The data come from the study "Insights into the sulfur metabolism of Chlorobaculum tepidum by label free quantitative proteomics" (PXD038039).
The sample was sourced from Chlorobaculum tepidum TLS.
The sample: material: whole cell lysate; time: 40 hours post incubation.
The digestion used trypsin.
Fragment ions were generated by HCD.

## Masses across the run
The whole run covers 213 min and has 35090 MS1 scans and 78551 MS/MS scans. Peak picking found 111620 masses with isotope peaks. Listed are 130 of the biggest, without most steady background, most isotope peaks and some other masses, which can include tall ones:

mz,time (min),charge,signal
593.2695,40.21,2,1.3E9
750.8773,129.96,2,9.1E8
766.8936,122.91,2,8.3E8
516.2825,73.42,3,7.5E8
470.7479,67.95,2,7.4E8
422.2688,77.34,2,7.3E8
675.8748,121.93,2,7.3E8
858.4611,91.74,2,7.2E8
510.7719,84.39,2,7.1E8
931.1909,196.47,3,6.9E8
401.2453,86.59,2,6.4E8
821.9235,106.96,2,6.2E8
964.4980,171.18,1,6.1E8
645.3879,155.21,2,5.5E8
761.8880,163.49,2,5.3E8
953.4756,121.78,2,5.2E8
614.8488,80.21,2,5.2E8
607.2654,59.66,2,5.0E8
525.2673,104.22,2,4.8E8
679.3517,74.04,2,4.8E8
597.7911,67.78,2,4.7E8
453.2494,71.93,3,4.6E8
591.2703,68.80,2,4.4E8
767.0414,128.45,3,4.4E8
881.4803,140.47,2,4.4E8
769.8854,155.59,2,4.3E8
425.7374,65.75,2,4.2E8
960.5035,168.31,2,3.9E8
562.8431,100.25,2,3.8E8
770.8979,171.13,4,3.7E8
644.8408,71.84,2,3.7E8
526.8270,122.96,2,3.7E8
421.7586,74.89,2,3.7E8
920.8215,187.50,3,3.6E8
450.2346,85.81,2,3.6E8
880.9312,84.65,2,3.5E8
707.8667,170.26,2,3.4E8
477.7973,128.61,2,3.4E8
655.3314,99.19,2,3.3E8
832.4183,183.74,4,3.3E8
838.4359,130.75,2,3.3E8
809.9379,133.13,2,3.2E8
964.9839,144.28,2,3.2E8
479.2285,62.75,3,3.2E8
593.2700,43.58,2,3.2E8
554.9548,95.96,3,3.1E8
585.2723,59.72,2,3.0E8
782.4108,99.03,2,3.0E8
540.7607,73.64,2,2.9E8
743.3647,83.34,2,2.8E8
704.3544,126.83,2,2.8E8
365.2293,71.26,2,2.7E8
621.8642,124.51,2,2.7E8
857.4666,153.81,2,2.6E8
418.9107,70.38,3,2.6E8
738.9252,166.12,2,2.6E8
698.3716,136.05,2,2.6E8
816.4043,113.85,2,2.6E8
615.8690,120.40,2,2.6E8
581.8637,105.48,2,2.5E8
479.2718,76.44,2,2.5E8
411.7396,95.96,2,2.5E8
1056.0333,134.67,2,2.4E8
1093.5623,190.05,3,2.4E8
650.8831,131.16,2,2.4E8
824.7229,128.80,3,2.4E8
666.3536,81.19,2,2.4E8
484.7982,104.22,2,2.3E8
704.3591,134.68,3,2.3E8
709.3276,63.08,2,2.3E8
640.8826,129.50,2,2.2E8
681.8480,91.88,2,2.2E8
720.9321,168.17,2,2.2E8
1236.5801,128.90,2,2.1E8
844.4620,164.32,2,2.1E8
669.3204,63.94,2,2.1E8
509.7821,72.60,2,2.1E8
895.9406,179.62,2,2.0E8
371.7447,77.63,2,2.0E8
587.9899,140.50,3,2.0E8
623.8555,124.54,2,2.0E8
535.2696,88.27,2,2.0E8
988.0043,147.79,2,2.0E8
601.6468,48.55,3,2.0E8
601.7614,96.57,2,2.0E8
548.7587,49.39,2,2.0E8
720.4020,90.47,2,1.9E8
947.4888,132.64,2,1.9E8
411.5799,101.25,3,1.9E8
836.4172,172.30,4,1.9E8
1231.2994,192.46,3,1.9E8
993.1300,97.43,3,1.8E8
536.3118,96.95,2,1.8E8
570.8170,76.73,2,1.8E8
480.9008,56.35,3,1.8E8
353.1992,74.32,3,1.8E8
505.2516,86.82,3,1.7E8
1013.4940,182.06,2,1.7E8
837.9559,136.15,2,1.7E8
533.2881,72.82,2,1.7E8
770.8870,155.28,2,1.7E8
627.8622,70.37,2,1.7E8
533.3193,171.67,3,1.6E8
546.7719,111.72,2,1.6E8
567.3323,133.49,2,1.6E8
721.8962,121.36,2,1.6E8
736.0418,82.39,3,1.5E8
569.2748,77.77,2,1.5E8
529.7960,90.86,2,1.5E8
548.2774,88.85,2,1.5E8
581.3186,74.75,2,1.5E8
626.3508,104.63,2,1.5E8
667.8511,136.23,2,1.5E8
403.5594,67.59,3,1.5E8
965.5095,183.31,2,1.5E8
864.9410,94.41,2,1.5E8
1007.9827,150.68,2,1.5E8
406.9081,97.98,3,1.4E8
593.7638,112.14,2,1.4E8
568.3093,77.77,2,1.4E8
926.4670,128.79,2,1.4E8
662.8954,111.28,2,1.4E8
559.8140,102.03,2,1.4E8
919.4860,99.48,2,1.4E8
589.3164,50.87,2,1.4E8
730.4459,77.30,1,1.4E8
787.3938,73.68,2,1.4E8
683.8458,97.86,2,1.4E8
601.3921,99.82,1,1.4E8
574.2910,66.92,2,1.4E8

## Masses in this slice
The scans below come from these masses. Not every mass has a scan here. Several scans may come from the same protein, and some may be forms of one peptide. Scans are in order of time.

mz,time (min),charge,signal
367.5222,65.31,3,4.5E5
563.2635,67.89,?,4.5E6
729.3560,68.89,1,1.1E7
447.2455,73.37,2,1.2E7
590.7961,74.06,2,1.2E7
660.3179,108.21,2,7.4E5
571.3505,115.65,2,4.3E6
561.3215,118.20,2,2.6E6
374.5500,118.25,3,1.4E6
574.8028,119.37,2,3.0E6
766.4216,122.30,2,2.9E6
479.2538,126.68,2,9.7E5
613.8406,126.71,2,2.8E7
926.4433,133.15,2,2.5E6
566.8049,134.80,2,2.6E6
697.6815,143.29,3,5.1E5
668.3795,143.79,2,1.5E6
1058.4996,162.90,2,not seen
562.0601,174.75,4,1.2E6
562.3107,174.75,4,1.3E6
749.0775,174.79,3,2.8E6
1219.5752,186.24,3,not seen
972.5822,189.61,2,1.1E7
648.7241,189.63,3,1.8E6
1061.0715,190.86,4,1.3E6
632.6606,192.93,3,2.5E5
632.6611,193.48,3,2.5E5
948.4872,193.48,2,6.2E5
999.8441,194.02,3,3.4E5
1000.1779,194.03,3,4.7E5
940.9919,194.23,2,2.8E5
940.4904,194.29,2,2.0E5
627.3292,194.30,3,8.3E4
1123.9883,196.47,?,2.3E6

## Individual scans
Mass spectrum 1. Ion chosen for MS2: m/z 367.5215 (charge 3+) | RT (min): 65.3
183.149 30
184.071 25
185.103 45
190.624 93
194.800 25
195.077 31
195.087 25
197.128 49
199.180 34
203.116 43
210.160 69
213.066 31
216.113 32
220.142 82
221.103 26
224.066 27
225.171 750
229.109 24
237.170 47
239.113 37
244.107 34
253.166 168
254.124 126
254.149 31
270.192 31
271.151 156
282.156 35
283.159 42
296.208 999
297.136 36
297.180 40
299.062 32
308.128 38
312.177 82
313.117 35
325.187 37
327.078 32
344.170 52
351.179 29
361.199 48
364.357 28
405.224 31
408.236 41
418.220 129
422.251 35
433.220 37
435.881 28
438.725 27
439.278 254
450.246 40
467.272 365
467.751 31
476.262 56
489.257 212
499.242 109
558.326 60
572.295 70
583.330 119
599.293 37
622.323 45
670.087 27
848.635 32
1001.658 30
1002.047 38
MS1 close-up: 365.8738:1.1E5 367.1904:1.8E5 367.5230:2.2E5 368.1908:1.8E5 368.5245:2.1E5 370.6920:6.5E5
Assignments: none
Proposed peptides: no confident match

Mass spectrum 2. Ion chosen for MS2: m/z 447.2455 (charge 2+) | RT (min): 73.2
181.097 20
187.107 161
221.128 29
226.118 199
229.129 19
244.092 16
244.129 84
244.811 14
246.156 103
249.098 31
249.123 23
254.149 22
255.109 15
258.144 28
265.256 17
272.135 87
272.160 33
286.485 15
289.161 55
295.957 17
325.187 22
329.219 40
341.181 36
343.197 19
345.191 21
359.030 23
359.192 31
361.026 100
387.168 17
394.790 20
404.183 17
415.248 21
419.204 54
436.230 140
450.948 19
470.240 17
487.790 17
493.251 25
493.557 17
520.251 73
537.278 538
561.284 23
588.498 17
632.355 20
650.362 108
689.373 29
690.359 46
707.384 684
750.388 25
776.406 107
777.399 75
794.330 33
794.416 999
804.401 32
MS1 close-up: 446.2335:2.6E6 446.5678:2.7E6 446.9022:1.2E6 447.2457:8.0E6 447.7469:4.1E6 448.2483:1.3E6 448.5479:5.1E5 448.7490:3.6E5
Assignments: y7 794.416, y6 707.384, y4 537.278, b3-H2O 226.118, b2 187.107, y3 436.230, y5 650.362, y7-H2O 776.406, y2-NH3 272.135, b3 244.129, y4-NH3 520.251, y2 289.161, y3-NH3 419.204, y6-NH3 690.359, internal-GLT 272.160, internal-SGLT 359.192, internal-TF-CO 221.128, y6-H2O 689.373, internal-SGL 258.144, internal-TF 249.123, internal-GLT-H2O 254.149, y6-H2O^2+ 345.191, y5-H2O 632.355
Proposed peptides:
  VSGLTFNR | 99%

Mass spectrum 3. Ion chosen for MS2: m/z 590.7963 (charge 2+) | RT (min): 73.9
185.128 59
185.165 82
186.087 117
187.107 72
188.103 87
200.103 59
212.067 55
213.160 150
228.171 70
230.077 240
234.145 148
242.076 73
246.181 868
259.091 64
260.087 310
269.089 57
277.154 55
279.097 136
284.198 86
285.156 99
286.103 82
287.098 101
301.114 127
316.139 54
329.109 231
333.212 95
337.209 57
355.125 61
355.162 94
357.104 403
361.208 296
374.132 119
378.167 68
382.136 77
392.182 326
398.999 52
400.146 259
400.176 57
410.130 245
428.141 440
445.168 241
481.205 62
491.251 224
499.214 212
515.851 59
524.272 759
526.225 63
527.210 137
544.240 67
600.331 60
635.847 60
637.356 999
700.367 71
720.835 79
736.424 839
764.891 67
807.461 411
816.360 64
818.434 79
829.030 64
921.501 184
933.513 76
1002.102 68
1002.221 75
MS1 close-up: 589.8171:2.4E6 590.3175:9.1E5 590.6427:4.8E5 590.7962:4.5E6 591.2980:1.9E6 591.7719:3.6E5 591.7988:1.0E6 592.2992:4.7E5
Assignments: y5 637.356, y2 246.181, y6 736.424, y4 524.272, b5-NH3 428.141, y7 807.461, b4-NH3 357.104, internal-IYD 392.182, b3 260.087, y3 361.208, b5 445.168, internal-DN 230.077, internal-VIYD 491.251, y8 921.501, internal-VI 213.160, b6-NH3 527.210, internal-YD 279.097, internal-DNA 301.114, b4 374.132, internal-NA 186.087, internal-GDN 287.098, internal-NAV 285.156, internal-AVI 284.198, internal-VI-CO 185.165, b3-H2O 242.076, y2-H2O 228.171, internal-YDV 378.167, b6 544.240, b6-H2O 526.225, internal-IY 277.154
Proposed peptides:
  SGDNAVIYDVK | 99%

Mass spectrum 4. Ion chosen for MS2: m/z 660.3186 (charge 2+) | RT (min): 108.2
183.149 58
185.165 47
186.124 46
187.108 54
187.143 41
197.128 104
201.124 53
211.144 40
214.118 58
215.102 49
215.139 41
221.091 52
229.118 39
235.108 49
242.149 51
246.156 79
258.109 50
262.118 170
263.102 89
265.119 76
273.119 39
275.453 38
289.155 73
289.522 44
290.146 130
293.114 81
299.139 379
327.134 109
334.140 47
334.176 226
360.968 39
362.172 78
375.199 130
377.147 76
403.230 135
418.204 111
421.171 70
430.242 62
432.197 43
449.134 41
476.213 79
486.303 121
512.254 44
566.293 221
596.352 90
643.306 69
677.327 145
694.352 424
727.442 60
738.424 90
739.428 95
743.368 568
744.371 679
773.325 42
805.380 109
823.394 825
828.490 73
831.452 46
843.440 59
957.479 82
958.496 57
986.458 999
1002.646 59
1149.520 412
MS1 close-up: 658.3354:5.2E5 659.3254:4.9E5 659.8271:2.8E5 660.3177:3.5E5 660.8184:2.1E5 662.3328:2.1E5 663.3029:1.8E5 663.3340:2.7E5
Assignments: y7 986.458, y6 823.394, y5 694.352, y8 1149.520, internal-YY-CO 299.139, b3 334.176, y4 566.293, y5-NH3 677.327, y3 403.230, y2 290.146, internal-YY 327.134, y6-H2O 805.380, internal-YE 293.114, internal-YE-CO 265.119, internal-YEQ 421.171, internal-LD-CO 201.124, internal-EQ 258.109, y2-NH3 273.119, internal-LD 229.118
Proposed peptides:
  GLYYEQYLDR | 99%
Apparently also in the isolation window: VDFNVPLDQDR/2 at m/z 659.33, with b2 215.102, b3 362.172, y3 418.204, b4 476.213, y6 743.368

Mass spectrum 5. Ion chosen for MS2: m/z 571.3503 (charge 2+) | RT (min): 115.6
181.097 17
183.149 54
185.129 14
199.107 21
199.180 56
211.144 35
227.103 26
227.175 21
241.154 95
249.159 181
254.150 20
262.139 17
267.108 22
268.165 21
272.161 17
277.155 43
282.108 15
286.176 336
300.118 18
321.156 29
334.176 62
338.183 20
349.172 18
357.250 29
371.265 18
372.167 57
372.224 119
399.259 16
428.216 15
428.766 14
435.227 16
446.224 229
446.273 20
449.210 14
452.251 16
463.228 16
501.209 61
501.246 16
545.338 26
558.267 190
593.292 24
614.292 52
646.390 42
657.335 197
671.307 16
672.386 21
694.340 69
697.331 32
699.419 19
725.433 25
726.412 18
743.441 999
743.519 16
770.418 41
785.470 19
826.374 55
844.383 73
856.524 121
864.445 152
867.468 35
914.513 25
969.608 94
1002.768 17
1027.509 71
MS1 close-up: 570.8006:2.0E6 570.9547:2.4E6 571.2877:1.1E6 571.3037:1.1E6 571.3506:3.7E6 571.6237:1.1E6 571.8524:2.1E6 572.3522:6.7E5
Assignments: y7 743.441, b3 286.176, y8 856.524, y7^2+ 372.224, y9 969.608, internal-LL-CO 199.180, internal-LP-CO 183.149, y6 646.390, internal-LP 211.144, y5 545.338, y7-H2O 725.433, internal-LL 227.175, internal-PT 199.107, b3-H2O 268.165, y4 446.273, internal-VTA-H2O 254.150, a4 371.265, y7-NH3 726.412, internal-VTA 272.161, internal-PT-H2O 181.097, b4 399.259, y8^2+ 428.766, internal-AL 185.129
Proposed peptides:
  TALLPTVTAVR | 99%
Apparently also in the isolation window: AYHELTEPLVGYYR/3 at m/z 570.95, with y2 338.183, b3 372.167, b4 501.209, y3 501.246, y4 558.267, b5 614.292, y5 657.335, y6 770.418, b7 844.383, y7 867.468

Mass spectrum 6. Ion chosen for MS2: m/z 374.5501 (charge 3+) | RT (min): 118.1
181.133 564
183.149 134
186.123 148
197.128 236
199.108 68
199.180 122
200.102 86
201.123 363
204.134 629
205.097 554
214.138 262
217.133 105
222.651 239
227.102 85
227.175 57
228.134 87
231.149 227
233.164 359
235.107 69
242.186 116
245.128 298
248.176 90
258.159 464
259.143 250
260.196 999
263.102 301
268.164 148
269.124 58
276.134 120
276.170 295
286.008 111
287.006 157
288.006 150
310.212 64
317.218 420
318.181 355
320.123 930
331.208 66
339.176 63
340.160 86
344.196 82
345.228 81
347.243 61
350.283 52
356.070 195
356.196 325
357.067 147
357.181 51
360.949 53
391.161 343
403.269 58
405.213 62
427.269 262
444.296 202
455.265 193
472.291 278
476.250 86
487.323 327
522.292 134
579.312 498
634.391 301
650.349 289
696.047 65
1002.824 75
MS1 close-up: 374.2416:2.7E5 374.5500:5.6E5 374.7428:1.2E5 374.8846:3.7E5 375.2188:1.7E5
Assignments: y2 260.196, internal-GFD 320.123, y5 579.312, b2-H2O 258.159, internal-AGFD 391.161, b3-NH3 356.196, b2 276.170, y6 650.349, b4 472.291, b2-NH3 259.143, a4 444.296, b4-NH3 455.265, internal-PVA 268.164, y4 522.292, internal-AGF 276.134, y2-H2O 242.186, a2 248.176, b4-NH3^2+ 228.134, internal-FPV 344.196, a3 345.228
Proposed peptides:
  KFPVAGFDIK | 99%
Apparently also in the isolation window: IFGLIGK/2 at m/z 374.24, with y2 204.134, y3 317.218, b3 318.181, y5 487.323, y6 634.391

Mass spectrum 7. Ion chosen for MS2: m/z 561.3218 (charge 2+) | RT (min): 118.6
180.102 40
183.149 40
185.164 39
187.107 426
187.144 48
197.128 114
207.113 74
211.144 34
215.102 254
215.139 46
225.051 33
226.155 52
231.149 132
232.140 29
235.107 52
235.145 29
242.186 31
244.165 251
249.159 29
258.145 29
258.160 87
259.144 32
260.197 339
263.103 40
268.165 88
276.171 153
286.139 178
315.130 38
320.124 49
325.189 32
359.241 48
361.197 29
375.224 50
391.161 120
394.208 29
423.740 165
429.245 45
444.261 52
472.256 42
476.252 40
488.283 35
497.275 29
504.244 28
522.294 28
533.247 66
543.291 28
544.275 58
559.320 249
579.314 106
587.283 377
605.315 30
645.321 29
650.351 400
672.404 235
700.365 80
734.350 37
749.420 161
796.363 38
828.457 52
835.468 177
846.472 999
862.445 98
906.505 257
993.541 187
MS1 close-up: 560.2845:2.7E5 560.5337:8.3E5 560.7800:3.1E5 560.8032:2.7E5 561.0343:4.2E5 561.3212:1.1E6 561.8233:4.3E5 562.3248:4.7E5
Same neutral mass as scan 6, at another charge. Recurring here: that scan's b2, y2, y4, y5 and y6.
Assignments: y8 846.472, y6 650.351, internal-PVAGFD 587.283, y2 260.197, y9 993.541, y8^2+ 423.740, y7 749.420, b2 276.171, internal-AGFD 391.161, y5 579.314, b8 862.445, internal-PVA 268.165, b2-H2O 258.160, y8-H2O 828.457, y3 375.224, internal-GFD 320.124, internal-PVAGF 472.256, internal-PVAG 325.189, b2-NH3 259.144, y2-H2O 242.186, y9^2+ 497.275, y4 522.294
Proposed peptides:
  KFPVAGFDIK | 99%

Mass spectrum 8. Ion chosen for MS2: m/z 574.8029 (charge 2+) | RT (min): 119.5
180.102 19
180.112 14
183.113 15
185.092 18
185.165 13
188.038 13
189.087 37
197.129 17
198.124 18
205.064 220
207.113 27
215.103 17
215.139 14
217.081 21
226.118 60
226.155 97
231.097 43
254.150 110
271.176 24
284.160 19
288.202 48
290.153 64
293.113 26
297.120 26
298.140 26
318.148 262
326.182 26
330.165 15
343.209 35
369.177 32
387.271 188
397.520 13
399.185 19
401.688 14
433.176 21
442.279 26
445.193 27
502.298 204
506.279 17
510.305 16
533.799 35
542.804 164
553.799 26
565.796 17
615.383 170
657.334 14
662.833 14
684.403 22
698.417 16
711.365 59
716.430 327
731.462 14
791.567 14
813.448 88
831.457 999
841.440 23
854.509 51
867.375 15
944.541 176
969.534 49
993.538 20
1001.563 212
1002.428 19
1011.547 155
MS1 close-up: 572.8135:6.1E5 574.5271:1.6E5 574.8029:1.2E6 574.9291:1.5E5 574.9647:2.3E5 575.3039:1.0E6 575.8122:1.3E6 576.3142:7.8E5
Assignments: y7 831.457, y6 716.430, b3 318.148, b2 205.064, y9 1001.563, y4 502.298, y3 387.271, y8 944.541, y5 615.383, precursor-CH4SO^2+ 542.804, b3-CH4SO 254.150, y7-H2O 813.448, a3 290.153, y2 288.202, internal-DT-CO 189.087, b4-CH4SO 369.177, internal-DTLD 445.193, y2-NH3 271.176, b4 433.176, internal-DT 217.081, internal-TL-H2O 197.129, precursor-H2O^2+ 565.796, internal-DV 215.103, y6-H2O 698.417, internal-IDT 330.165, internal-TL 215.139
Proposed peptides:
  M[+15.9949]GIDTLDVLR | 99%

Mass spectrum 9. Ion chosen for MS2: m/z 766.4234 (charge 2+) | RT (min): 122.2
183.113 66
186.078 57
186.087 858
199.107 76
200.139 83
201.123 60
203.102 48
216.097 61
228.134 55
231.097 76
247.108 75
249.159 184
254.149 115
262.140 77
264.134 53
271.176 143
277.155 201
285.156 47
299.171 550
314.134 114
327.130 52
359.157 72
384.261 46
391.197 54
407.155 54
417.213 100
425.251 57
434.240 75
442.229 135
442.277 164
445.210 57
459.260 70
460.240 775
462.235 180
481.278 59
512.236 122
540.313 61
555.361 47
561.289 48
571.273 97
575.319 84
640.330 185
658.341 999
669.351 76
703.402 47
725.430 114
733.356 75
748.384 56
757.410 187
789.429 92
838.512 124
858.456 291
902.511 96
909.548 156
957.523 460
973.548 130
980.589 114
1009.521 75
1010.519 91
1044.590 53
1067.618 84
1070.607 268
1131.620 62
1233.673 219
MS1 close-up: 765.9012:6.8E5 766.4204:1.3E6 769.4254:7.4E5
Assignments: y6 658.341, b2 186.087, y4 460.240, b3 299.171, y9 957.523, y8 858.456, y10 1070.607, y11 1233.673, internal-IY 277.155, y7 757.410, y6-H2O 640.330, internal-IY-CO 249.159, b4 462.235, a3 271.176, y4-H2O 442.229, internal-PTPTD 512.236, internal-PTD 314.134, b5 575.319, internal-NI-CO 200.139, y2 262.140, internal-PT 199.107, a4 434.240, internal-VT-H2O 183.113, internal-VT 201.123, b4-NH3 445.210, internal-NI 228.134, internal-NIY 391.197, y5 561.289
Proposed peptides:
  ANIYIVTVPTPTDK | 99%
Apparently also in the isolation window: LGNDSAALSM[+15.9949]LPGIR/2 at m/z 765.90, with b3 285.156, y4 442.277, y5 555.361, y7 789.429, y8 902.511, y9 973.548, y10 1044.590, y11 1131.620

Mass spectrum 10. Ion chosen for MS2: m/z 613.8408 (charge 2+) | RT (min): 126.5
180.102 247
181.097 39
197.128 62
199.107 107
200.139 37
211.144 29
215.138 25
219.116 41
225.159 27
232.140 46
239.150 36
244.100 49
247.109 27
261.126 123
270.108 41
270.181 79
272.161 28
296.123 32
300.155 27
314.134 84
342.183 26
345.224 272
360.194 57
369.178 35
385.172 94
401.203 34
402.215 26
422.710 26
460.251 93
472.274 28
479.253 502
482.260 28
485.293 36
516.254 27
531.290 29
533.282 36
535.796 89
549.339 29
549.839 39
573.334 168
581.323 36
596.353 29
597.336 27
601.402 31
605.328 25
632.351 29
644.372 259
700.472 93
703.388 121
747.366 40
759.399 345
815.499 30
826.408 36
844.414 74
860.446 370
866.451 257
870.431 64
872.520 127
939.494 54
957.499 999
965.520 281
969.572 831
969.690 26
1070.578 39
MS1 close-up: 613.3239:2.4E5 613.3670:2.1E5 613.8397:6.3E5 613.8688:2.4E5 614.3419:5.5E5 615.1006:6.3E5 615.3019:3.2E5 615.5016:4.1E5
Assignments: y9 957.499, y9^2+ 479.253, y8 860.446, y7 759.399, y3 345.224, y6 644.372, y5 573.334, internal-PT 199.107, internal-PTDA 385.172, y4 460.251, y10^2+ 535.796, internal-PTD 314.134, b3 270.181, internal-PT-H2O 181.097, y10 1070.578, internal-TDAI 401.203, internal-PTD-H2O 296.123, internal-LP 211.144, internal-DAI 300.155, precursor-NH3^2+ 605.328
Proposed peptides:
  GVLPTDAIDGRL | 99%
Apparently also in the isolation window: IM[+15.9949]VYAVNPFR/2 at m/z 613.32, with b2 261.126, b3 360.194, y4 533.282, y5 632.351, y6 703.388, y7 866.451, y8 965.520

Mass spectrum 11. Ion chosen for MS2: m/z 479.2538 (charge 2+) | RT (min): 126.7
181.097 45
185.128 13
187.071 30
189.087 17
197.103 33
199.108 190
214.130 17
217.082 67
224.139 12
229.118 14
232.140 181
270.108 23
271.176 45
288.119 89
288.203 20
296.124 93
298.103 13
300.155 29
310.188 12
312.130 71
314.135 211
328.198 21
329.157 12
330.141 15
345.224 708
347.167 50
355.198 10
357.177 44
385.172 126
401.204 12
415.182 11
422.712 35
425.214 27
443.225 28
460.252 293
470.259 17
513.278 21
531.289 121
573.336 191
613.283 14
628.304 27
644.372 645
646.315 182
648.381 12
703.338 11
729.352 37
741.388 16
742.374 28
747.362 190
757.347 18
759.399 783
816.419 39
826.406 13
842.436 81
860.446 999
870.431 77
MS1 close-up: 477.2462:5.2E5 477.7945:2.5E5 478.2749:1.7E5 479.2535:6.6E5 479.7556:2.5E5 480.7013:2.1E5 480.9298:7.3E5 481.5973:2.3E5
Against scan 10, this peptide measures about 269.17 Da lighter. The peaks in common include that scan's y3, y4, y5, y6, y7 and y8.
Assignments: y8 860.446, y7 759.399, y3 345.224, y6 644.372, y4 460.252, b3 314.135, y5 573.336, b2 199.108, b4 385.172, b3-H2O 296.124, internal-TDA 288.119, y8-H2O 842.436, internal-TD 217.082, b2-H2O 181.097, y2-NH3 271.176, a4 357.177, internal-DA 187.071, internal-DAI 300.155, y7-NH3 742.374, y4-NH3 443.225, internal-TDA-H2O 270.108, y3-NH3 328.198, y2 288.203, internal-GR 214.130, internal-TD-CO 189.087, y7-H2O 741.388, internal-ID 229.118, b6 613.283, b8 826.406, internal-AI 185.128, internal-DGR 329.157, internal-TDAI 401.204, internal-DAID 415.182
Proposed peptides:
  PTDAIDGRL | 99%

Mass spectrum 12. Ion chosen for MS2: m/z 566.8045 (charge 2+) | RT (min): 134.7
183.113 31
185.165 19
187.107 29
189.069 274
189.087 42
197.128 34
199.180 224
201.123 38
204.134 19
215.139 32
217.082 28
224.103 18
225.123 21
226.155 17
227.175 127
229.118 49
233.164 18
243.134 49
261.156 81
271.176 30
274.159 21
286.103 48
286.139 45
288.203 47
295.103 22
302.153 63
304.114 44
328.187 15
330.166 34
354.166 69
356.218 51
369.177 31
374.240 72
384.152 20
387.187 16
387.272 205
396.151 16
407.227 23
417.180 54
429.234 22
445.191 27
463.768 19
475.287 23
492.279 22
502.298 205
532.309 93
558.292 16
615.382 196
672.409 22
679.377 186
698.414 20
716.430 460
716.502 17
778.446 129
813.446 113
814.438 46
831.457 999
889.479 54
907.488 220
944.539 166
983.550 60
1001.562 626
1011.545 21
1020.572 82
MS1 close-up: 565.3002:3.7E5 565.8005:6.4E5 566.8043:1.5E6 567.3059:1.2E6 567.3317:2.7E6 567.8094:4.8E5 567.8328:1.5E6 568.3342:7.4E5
Against scan 8, this peptide measures about 16.00 Da lighter. The peaks in common include scan 8's y2, y3, y4, y5, y6, y7, y8 and y9. Shifted by that mass: that scan's b2 to 189.069, b3 to 302.153, b4 to 417.180.
Assignments: y7 831.457, y9 1001.562, y6 716.430, b2 189.069, y4 502.298, y3 387.272, y5 615.382, y8 944.539, y7-H2O 813.446, b3 302.153, y9-H2O 983.550, b4 417.180, internal-ID 229.118, y2 288.203, internal-GID 286.139, internal-DT-CO 189.087, internal-ID-CO 201.123, internal-IDT 330.166, internal-TL-H2O 197.128, internal-TL 215.139, y2-NH3 271.176, internal-DT 217.082, internal-DTLD 445.191, y7-H2O^2+ 407.227, internal-TLDV 429.234, y9-H2O^2+ 492.279, a3 274.159, y6-H2O 698.414, y8-H2O^2+ 463.768, internal-GIDT 387.187, precursor-NH3^2+ 558.292, internal-LDV 328.187
Proposed peptides:
  MGIDTLDVLR | 99%
Apparently also in the isolation window: ILEVFGTLGGK/2 at m/z 567.33, with y2 204.134, b2 227.175, y3 261.156, b3 356.218, y4 374.240, y5 475.287, y6 532.309, y7 679.377, y8 778.446, y9 907.488, y10 1020.572

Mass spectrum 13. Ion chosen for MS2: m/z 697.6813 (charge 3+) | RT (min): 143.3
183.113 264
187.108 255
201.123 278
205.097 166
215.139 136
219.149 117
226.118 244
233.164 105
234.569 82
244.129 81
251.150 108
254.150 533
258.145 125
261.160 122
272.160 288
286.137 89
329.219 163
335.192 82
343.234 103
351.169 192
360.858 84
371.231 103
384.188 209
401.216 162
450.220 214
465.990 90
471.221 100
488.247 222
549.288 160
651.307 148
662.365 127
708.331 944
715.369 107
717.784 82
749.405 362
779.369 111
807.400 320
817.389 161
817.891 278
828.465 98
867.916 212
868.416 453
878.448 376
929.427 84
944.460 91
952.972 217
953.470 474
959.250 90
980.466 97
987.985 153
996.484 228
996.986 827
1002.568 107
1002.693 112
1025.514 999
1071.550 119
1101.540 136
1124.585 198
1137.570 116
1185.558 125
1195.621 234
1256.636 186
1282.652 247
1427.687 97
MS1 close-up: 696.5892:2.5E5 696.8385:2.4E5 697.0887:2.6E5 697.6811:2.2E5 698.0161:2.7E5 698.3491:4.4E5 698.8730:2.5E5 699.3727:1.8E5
Assignments: y6 708.331, y16^2+ M+1 953.470, y7 807.400, y13^2+ M+1 817.891, b2 187.108, b3-H2O 226.118, y17^2+ 996.484, y4 488.247, y16^2+ 952.972, y14^2+ 867.916, y3-NH3 384.188, y3 401.216, y13^2+ 817.389, y5 651.307, y9 1101.540, internal-SGL 258.145, b10 1137.570, y4-NH3 471.221, y16-NH3^2+ 944.460, b3 244.129
Proposed peptides:
  VSGLTFNRDFFVGYSPER | 99%
Apparently also in the isolation window: ISAVFESIVDSTK/2 at m/z 698.37, with b2 201.123, b3 272.160, y3 335.192, b4 371.231, y4 450.220, y5 549.288, y7 749.405, y8 878.448, y9 1025.514, y10 1124.585, y11 1195.621, y12 1282.652

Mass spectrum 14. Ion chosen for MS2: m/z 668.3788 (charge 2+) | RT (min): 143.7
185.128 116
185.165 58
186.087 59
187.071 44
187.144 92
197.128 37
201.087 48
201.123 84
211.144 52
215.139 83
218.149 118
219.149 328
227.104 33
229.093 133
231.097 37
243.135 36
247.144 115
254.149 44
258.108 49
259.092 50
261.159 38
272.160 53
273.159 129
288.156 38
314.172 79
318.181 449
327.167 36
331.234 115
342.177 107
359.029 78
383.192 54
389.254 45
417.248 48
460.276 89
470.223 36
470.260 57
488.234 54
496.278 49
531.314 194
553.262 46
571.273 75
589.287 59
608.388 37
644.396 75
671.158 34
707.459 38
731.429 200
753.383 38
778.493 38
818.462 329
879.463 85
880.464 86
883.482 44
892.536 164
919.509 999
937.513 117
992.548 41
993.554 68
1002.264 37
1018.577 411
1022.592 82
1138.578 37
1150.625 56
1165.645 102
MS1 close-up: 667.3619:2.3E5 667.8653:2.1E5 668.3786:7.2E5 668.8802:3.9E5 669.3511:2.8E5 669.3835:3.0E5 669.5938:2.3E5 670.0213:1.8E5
Assignments: y9 919.509, b3 318.181, y10 1018.577, y8 818.462, internal-FV-CO 219.149, y7 731.429, y5 531.314, y2 218.149, internal-IA 185.128, internal-FV 247.144, y3 331.234, y11 1165.645, y4 460.276, y2-NH3 201.123, internal-EI-CO 215.139, internal-IAE 314.172, y6 644.396, internal-SIA 272.160, internal-AE 201.087, b4 417.248, a4 389.254, internal-SIA-H2O 254.149, internal-LF 261.159, internal-VTS 288.156, internal-EI 243.135
Proposed peptides:
  GLFVTSSIAEIAK | 99%

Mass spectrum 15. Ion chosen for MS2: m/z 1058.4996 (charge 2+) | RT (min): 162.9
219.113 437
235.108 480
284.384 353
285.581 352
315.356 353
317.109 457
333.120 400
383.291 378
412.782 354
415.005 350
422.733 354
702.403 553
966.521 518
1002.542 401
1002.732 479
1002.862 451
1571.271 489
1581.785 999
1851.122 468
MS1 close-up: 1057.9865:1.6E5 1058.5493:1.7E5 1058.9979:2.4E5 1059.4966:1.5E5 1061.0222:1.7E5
Assignments: y14 1581.785, y6 702.403, y8 966.521, b2 235.108, internal-SND 317.109
Proposed peptides:
  FSNDAPSQTMATYVEDVLK | 60%

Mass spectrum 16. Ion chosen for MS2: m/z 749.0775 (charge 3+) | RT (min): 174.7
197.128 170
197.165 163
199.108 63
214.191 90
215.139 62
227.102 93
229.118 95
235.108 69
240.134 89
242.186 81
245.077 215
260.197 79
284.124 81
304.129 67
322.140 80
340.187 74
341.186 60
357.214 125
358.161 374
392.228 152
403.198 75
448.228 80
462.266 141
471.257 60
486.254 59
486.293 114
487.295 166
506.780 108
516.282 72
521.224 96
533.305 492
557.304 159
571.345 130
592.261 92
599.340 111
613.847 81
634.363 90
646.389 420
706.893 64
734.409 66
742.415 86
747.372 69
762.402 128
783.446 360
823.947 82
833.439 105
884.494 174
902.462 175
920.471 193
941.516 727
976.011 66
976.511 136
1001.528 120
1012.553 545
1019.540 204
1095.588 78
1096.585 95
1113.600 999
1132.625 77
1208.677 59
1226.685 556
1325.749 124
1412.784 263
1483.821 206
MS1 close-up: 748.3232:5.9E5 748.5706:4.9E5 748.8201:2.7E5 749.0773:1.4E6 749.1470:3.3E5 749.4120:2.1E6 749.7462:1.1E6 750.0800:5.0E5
Assignments: y11 1113.600, y9 941.516, y12 1226.685, y10 1012.553, y5 533.305, y6 646.389, internal-IDE 358.161, y7 783.446, y14 1412.784, internal-DE 245.077, y15 1483.821, b9 1019.540, b8 920.471, b8-H2O 902.462, y8 884.494, internal-IT-H2O 197.128, y11^2+ 557.304, y7^2+ 392.228, y4 462.266, a5 571.345, b6 762.402, b3 357.214, y13 1325.749, b9-H2O 1001.528, b5 599.340, y10^2+ 506.780, b7 833.439, internal-DELY 521.224, internal-ID 229.118, y11-H2O M+1 1096.585, a2 214.191, y15^2+ 742.415, y16^2+ 823.947, b2 242.186, y12^2+ 613.847, internal-YAS 322.140, y11-H2O 1095.588, b10 1132.625, b3-NH3 340.187, y5-NH3 516.282, internal-YA 235.108, internal-YAS-H2O 304.129, a6 734.409, y14^2+ 706.893, internal-IT 215.139, y9^2+ 471.257, y12-H2O 1208.677, b4 486.254
Proposed peptides:
  KIDELYASVITAGTHLASSIR | 99%

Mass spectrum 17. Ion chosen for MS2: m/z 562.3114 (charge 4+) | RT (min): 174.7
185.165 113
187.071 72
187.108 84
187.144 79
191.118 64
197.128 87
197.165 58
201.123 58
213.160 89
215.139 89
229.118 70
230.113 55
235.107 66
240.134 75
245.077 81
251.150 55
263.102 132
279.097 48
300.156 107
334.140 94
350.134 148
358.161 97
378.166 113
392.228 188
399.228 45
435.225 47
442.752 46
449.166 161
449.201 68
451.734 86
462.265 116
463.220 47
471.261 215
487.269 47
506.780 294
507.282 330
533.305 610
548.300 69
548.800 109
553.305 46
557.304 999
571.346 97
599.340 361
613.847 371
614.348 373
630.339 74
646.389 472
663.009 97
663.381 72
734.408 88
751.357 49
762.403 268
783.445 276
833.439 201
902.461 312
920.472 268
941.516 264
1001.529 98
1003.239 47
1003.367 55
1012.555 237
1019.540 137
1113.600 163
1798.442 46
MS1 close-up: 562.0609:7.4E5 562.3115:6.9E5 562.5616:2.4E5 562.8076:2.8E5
Assignments: y11^2+ 557.304, y5 533.305, y6 646.389, y12^2+ M+1 614.348, y12^2+ 613.847, b5 599.340, y10^2+ M+1 507.282, b8-H2O 902.461, y10^2+ 506.780, y7 783.445, b6 762.403, b8 920.472, y9 941.516, y10 1012.555, y9^2+ 471.261, b7 833.439, y7^2+ 392.228, y11 1113.600, b9 1019.540, y4 462.265, internal-VI-CO 185.165, y11-H2O^2+ M+1 548.800, b9-H2O 1001.529, internal-IDE 358.161, a5 571.346, internal-IT 215.139, internal-VI 213.160, a6 734.408, internal-IT-H2O 197.128, b8-H2O^2+ 451.734, internal-SV 187.108, internal-DE 245.077, internal-IT-CO 187.144, y18^3+ 630.339, y13^2+ 663.381, internal-ID 229.118, y11-H2O^2+ 548.300, internal-YA 235.107, internal-SI 201.123, internal-TAG 230.113, internal-HL 251.150, internal-LYAS 435.225, y8^2+ 442.752
Proposed peptides:
  KIDELYASVITAGTHLASSIR selected as M+1 | 99%

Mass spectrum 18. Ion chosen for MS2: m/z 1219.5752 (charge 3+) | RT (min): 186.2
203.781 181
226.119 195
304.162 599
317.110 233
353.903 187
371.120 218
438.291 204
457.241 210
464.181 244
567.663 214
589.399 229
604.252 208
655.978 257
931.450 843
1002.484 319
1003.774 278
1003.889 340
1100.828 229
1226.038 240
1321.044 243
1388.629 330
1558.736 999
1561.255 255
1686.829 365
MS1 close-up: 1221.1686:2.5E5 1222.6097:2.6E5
Assignments: y14 1558.736, y8 931.450, y2 304.162, y15 1686.829, y12 1388.629, y9 1002.484, y28^2+ 1561.255, b4 464.181, internal-SND 317.110, internal-PQ 226.119
Proposed peptides:
  FSNDAPSQTMATYVEDVLKGIEEQAPQISSDER selected as M+1 | 90%

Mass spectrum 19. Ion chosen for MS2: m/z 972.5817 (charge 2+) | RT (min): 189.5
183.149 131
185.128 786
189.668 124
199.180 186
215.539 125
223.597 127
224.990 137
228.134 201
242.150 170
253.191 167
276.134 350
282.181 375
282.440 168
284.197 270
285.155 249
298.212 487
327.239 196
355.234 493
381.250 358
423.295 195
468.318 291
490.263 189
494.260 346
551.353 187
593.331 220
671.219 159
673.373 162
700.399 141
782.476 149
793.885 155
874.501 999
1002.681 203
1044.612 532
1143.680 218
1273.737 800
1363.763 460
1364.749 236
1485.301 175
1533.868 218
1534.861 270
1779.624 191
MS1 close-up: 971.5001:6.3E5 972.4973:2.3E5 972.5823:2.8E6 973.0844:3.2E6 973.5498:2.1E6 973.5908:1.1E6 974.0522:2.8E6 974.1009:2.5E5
Assignments: y8 874.501, b2 185.128, y10 1044.612, internal-ALIG 355.234, b3 298.212, y13 1363.763, internal-PLA 282.181, internal-GLPL 381.250, y4 494.260, b5 468.318, internal-LIG 284.197, y15 M+1 1534.861, y5 593.331, y11 1143.680, y15 1533.868, internal-GLG 228.134, y13-H2O^2+ 673.373
Proposed peptides:
  IALIGLGYVGLPLAVEFAK | 99%

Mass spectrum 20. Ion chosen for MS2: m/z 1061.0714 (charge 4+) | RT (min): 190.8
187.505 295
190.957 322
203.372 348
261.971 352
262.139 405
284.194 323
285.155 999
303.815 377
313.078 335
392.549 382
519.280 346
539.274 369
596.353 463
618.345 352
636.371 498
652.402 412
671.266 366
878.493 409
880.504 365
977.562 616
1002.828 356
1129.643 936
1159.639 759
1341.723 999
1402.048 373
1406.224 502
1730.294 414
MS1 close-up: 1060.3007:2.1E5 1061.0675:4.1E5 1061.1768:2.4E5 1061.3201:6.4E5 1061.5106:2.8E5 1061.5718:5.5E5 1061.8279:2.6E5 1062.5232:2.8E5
Assignments: none
Proposed peptides: unassigned
A peptide near this m/z would explain some peaks: GNLLALTLGYSHMIYFQPPAEIKIEVPDPTTVLVSGIDK/4 at m/z 1060.82, with y2 262.139, b3 285.155, y5 519.280, y6 618.345, y11 1129.643, y13 1341.723

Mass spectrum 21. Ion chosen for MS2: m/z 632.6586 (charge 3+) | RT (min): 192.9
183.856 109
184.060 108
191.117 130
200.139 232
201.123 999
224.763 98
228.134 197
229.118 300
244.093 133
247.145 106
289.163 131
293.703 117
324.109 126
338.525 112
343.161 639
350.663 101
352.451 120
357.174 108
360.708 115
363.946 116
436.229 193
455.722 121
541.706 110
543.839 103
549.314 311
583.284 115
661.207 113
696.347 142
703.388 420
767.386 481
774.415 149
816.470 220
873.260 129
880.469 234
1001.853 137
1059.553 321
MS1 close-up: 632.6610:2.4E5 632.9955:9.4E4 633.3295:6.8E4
Assignments: a2 201.123, b3 343.161, y6 767.386, y6-CH4SO 703.388, y9-CH4SO 1059.553, y4 549.314, b2 229.118, y7 880.469, internal-IN-CO 200.139, y7-CH4SO 816.470, internal-IN 228.134, y3 436.229, y5 696.347, internal-NE 244.093, y2 289.163, internal-NEL 357.174, internal-FV 247.145
Proposed peptides:
  DINIAFVNELAM[+15.9949]IFNR | 99%

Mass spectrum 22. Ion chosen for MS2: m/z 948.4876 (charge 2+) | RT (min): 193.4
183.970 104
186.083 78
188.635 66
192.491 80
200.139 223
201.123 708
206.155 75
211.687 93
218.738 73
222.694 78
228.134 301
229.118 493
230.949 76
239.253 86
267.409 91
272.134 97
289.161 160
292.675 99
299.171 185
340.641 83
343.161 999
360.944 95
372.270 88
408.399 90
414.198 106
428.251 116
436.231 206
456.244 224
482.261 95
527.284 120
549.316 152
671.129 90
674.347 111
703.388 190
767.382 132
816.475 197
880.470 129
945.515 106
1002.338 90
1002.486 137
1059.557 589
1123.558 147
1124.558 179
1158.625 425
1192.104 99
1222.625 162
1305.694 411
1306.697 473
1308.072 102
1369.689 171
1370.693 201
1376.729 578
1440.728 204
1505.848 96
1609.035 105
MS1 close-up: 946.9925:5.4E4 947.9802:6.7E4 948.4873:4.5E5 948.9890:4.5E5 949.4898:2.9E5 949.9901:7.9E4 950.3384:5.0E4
The same neutral mass as scan 21, at another charge. Shared peaks include scan 21's b2, b3, y2, y3, y4, y6 and y7.
Assignments: b3 343.161, a2 201.123, y9-CH4SO 1059.557, y12-CH4SO 1376.729, b2 229.118, y11-CH4SO M+1 1306.697, y10-CH4SO 1158.625, y11-CH4SO 1305.694, b4 456.244, y3 436.231, y12 1440.728, y11 M+1 1370.693, y7-CH4SO 816.475, y6-CH4SO 703.388, internal-NIA 299.171, y9 M+1 1124.558, y11 1369.689, y10 1222.625, y2 289.161, y4 549.316, y9 1123.558, y6 767.382, y7 880.470, b5 527.284, a4 428.251, b6 674.347, y8-CH4SO 945.515, y2-NH3 272.134
Proposed peptides:
  DINIAFVNELAM[+15.9949]IFNR | 99%

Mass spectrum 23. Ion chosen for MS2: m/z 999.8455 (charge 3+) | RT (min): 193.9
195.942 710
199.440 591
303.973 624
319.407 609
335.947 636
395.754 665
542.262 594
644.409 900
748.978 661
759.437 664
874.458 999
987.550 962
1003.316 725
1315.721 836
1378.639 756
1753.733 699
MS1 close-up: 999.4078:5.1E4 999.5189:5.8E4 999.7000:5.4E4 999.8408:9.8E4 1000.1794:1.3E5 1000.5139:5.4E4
Assignments: y8 874.458, y9 987.550, y6 644.409, y12 1315.721, y7 759.437
Proposed peptides:
  VFRENYEADTTSVAVQSIIDDILSGVR | 60%

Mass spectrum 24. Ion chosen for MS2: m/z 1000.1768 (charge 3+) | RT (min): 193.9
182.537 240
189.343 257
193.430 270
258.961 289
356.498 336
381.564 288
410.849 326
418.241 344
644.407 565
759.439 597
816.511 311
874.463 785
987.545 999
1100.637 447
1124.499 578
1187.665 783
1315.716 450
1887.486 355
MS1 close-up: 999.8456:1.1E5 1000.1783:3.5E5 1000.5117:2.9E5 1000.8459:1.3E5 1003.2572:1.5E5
Assignments: y9 987.545, y8 874.463, y11 1187.665, y7 759.439, b9 1124.499, y6 644.407, y12 1315.716, y10 1100.637, y4 418.241
Proposed peptides:
  VFRENYEADTTSVAVQSIIDDILSGVR selected as M+1 | 90%

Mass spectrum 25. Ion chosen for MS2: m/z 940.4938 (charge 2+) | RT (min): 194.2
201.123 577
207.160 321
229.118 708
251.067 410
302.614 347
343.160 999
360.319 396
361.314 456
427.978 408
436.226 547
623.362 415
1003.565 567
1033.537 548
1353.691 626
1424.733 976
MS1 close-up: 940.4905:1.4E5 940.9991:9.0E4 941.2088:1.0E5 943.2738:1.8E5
Against scan 21, the neutral mass is about 15.98 Da lighter. The peaks in common include that scan's b2, b3 and y3.
Assignments: b3 343.160, y12 1424.733, b2 229.118, y11 1353.691, a2 201.123, y3 436.226
Proposed peptides:
  DINIAFVNELAMIFNR | 90%

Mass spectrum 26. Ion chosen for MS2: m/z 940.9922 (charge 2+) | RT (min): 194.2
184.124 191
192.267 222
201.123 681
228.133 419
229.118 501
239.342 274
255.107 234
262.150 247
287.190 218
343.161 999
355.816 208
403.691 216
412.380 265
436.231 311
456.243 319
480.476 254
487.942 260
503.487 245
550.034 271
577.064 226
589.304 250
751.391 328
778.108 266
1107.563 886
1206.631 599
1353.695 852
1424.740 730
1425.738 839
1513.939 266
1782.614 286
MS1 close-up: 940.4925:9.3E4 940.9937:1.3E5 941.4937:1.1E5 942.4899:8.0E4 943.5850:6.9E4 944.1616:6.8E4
Assignments: b3 343.161, y9 1107.563, y11 1353.695, y12 M+1 1425.738, y12 1424.740, a2 201.123, y10 1206.631, b2 229.118, internal-IN 228.133, y6 751.391, b4 456.243, y3 436.231
Proposed peptides:
  DINIAFVNELAMIFNR selected as M+1 | 99%

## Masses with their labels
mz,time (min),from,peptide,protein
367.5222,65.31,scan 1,unlabelled,-
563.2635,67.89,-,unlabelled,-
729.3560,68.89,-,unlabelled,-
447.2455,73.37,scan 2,VSGLTFNR,UDP-glucose/GDP-mannose dehydrogenase family protein (Q8KFU4)
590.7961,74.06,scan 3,SGDNAVIYDVK,UDP-glucose/GDP-mannose dehydrogenase family protein (Q8KFU4)
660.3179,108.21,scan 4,GLYYEQYLDR,Uncharacterized protein (Q8KEV7)
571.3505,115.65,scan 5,TALLPTVTAVR,Uncharacterized protein (Q8KEV7)
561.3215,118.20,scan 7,KFPVAGFDIK,UDP-glucose/GDP-mannose dehydrogenase family protein (Q8KFU4)
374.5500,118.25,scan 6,KFPVAGFDIK,UDP-glucose/GDP-mannose dehydrogenase family protein (Q8KFU4)
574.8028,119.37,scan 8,M[+15.9949]GIDTLDVLR,UDP-glucose/GDP-mannose dehydrogenase family protein (Q8KFU4)
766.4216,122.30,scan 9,ANIYIVTVPTPTDK,UDP-glucose/GDP-mannose dehydrogenase family protein (Q8KFU4)
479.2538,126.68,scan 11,PTDAIDGRL,UDP-glucose/GDP-mannose dehydrogenase family protein (Q8KFU4)
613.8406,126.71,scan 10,GVLPTDAIDGRL,UDP-glucose/GDP-mannose dehydrogenase family protein (Q8KFU4)
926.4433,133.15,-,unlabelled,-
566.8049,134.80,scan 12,MGIDTLDVLR,UDP-glucose/GDP-mannose dehydrogenase family protein (Q8KFU4)
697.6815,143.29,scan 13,VSGLTFNRDFFVGYSPER,UDP-glucose/GDP-mannose dehydrogenase family protein (Q8KFU4)
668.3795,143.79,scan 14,GLFVTSSIAEIAK,UDP-glucose/GDP-mannose dehydrogenase family protein (Q8KFU4)
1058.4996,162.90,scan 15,FSNDAPSQTMATYVEDVLK (uncertain),"Uncharacterized protein (Q8KEV7), if the peptide is right"
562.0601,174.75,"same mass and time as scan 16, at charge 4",KIDELYASVITAGTHLASSIR,UDP-glucose/GDP-mannose dehydrogenase family protein (Q8KFU4)
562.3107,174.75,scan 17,KIDELYASVITAGTHLASSIR selected as M+1,UDP-glucose/GDP-mannose dehydrogenase family protein (Q8KFU4)
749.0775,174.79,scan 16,KIDELYASVITAGTHLASSIR,UDP-glucose/GDP-mannose dehydrogenase family protein (Q8KFU4)
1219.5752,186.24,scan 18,FSNDAPSQTMATYVEDVLKGIEEQAPQISSDER selected as M+1,Uncharacterized protein (Q8KEV7)
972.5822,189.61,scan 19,IALIGLGYVGLPLAVEFAK,UDP-glucose/GDP-mannose dehydrogenase family protein (Q8KFU4)
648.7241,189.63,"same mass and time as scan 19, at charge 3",IALIGLGYVGLPLAVEFAK,UDP-glucose/GDP-mannose dehydrogenase family protein (Q8KFU4)
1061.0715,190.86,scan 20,unlabelled,-
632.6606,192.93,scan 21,DINIAFVNELAM[+15.9949]IFNR,UDP-glucose/GDP-mannose dehydrogenase family protein (Q8KFU4)
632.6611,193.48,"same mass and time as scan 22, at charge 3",DINIAFVNELAM[+15.9949]IFNR,UDP-glucose/GDP-mannose dehydrogenase family protein (Q8KFU4)
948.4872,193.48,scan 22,DINIAFVNELAM[+15.9949]IFNR,UDP-glucose/GDP-mannose dehydrogenase family protein (Q8KFU4)
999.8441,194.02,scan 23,VFRENYEADTTSVAVQSIIDDILSGVR (uncertain),"Uncharacterized protein (Q8KEV7), if the peptide is right"
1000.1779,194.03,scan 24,VFRENYEADTTSVAVQSIIDDILSGVR selected as M+1,Uncharacterized protein (Q8KEV7)
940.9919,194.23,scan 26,DINIAFVNELAMIFNR selected as M+1,UDP-glucose/GDP-mannose dehydrogenase family protein (Q8KFU4)
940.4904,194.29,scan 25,DINIAFVNELAMIFNR,UDP-glucose/GDP-mannose dehydrogenase family protein (Q8KFU4)
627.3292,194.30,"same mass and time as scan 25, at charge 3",DINIAFVNELAMIFNR,UDP-glucose/GDP-mannose dehydrogenase family protein (Q8KFU4)
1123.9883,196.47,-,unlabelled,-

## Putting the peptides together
- Scans 2, 3, 6, 7, 8, 9, 10, 11, 12, 13, 14, 16, 17, 19, 21, 22, 25 and 26: 12 peptides of UDP-glucose/GDP-mannose dehydrogenase family protein (CT0227, Q8KFU4). These scans cover residues 6-34, 73-99, 147-164, 191-211, 225-250 and 410-432 of its 432 residues.
- Scans 4, 5, 18 and 24: 4 peptides of Uncharacterized protein (CT0575, Q8KEV7). These scans cover residues 4-14, 23-55, 177-186 and 205-231 of its 282 residues. Scans 15 and 23 may belong here too.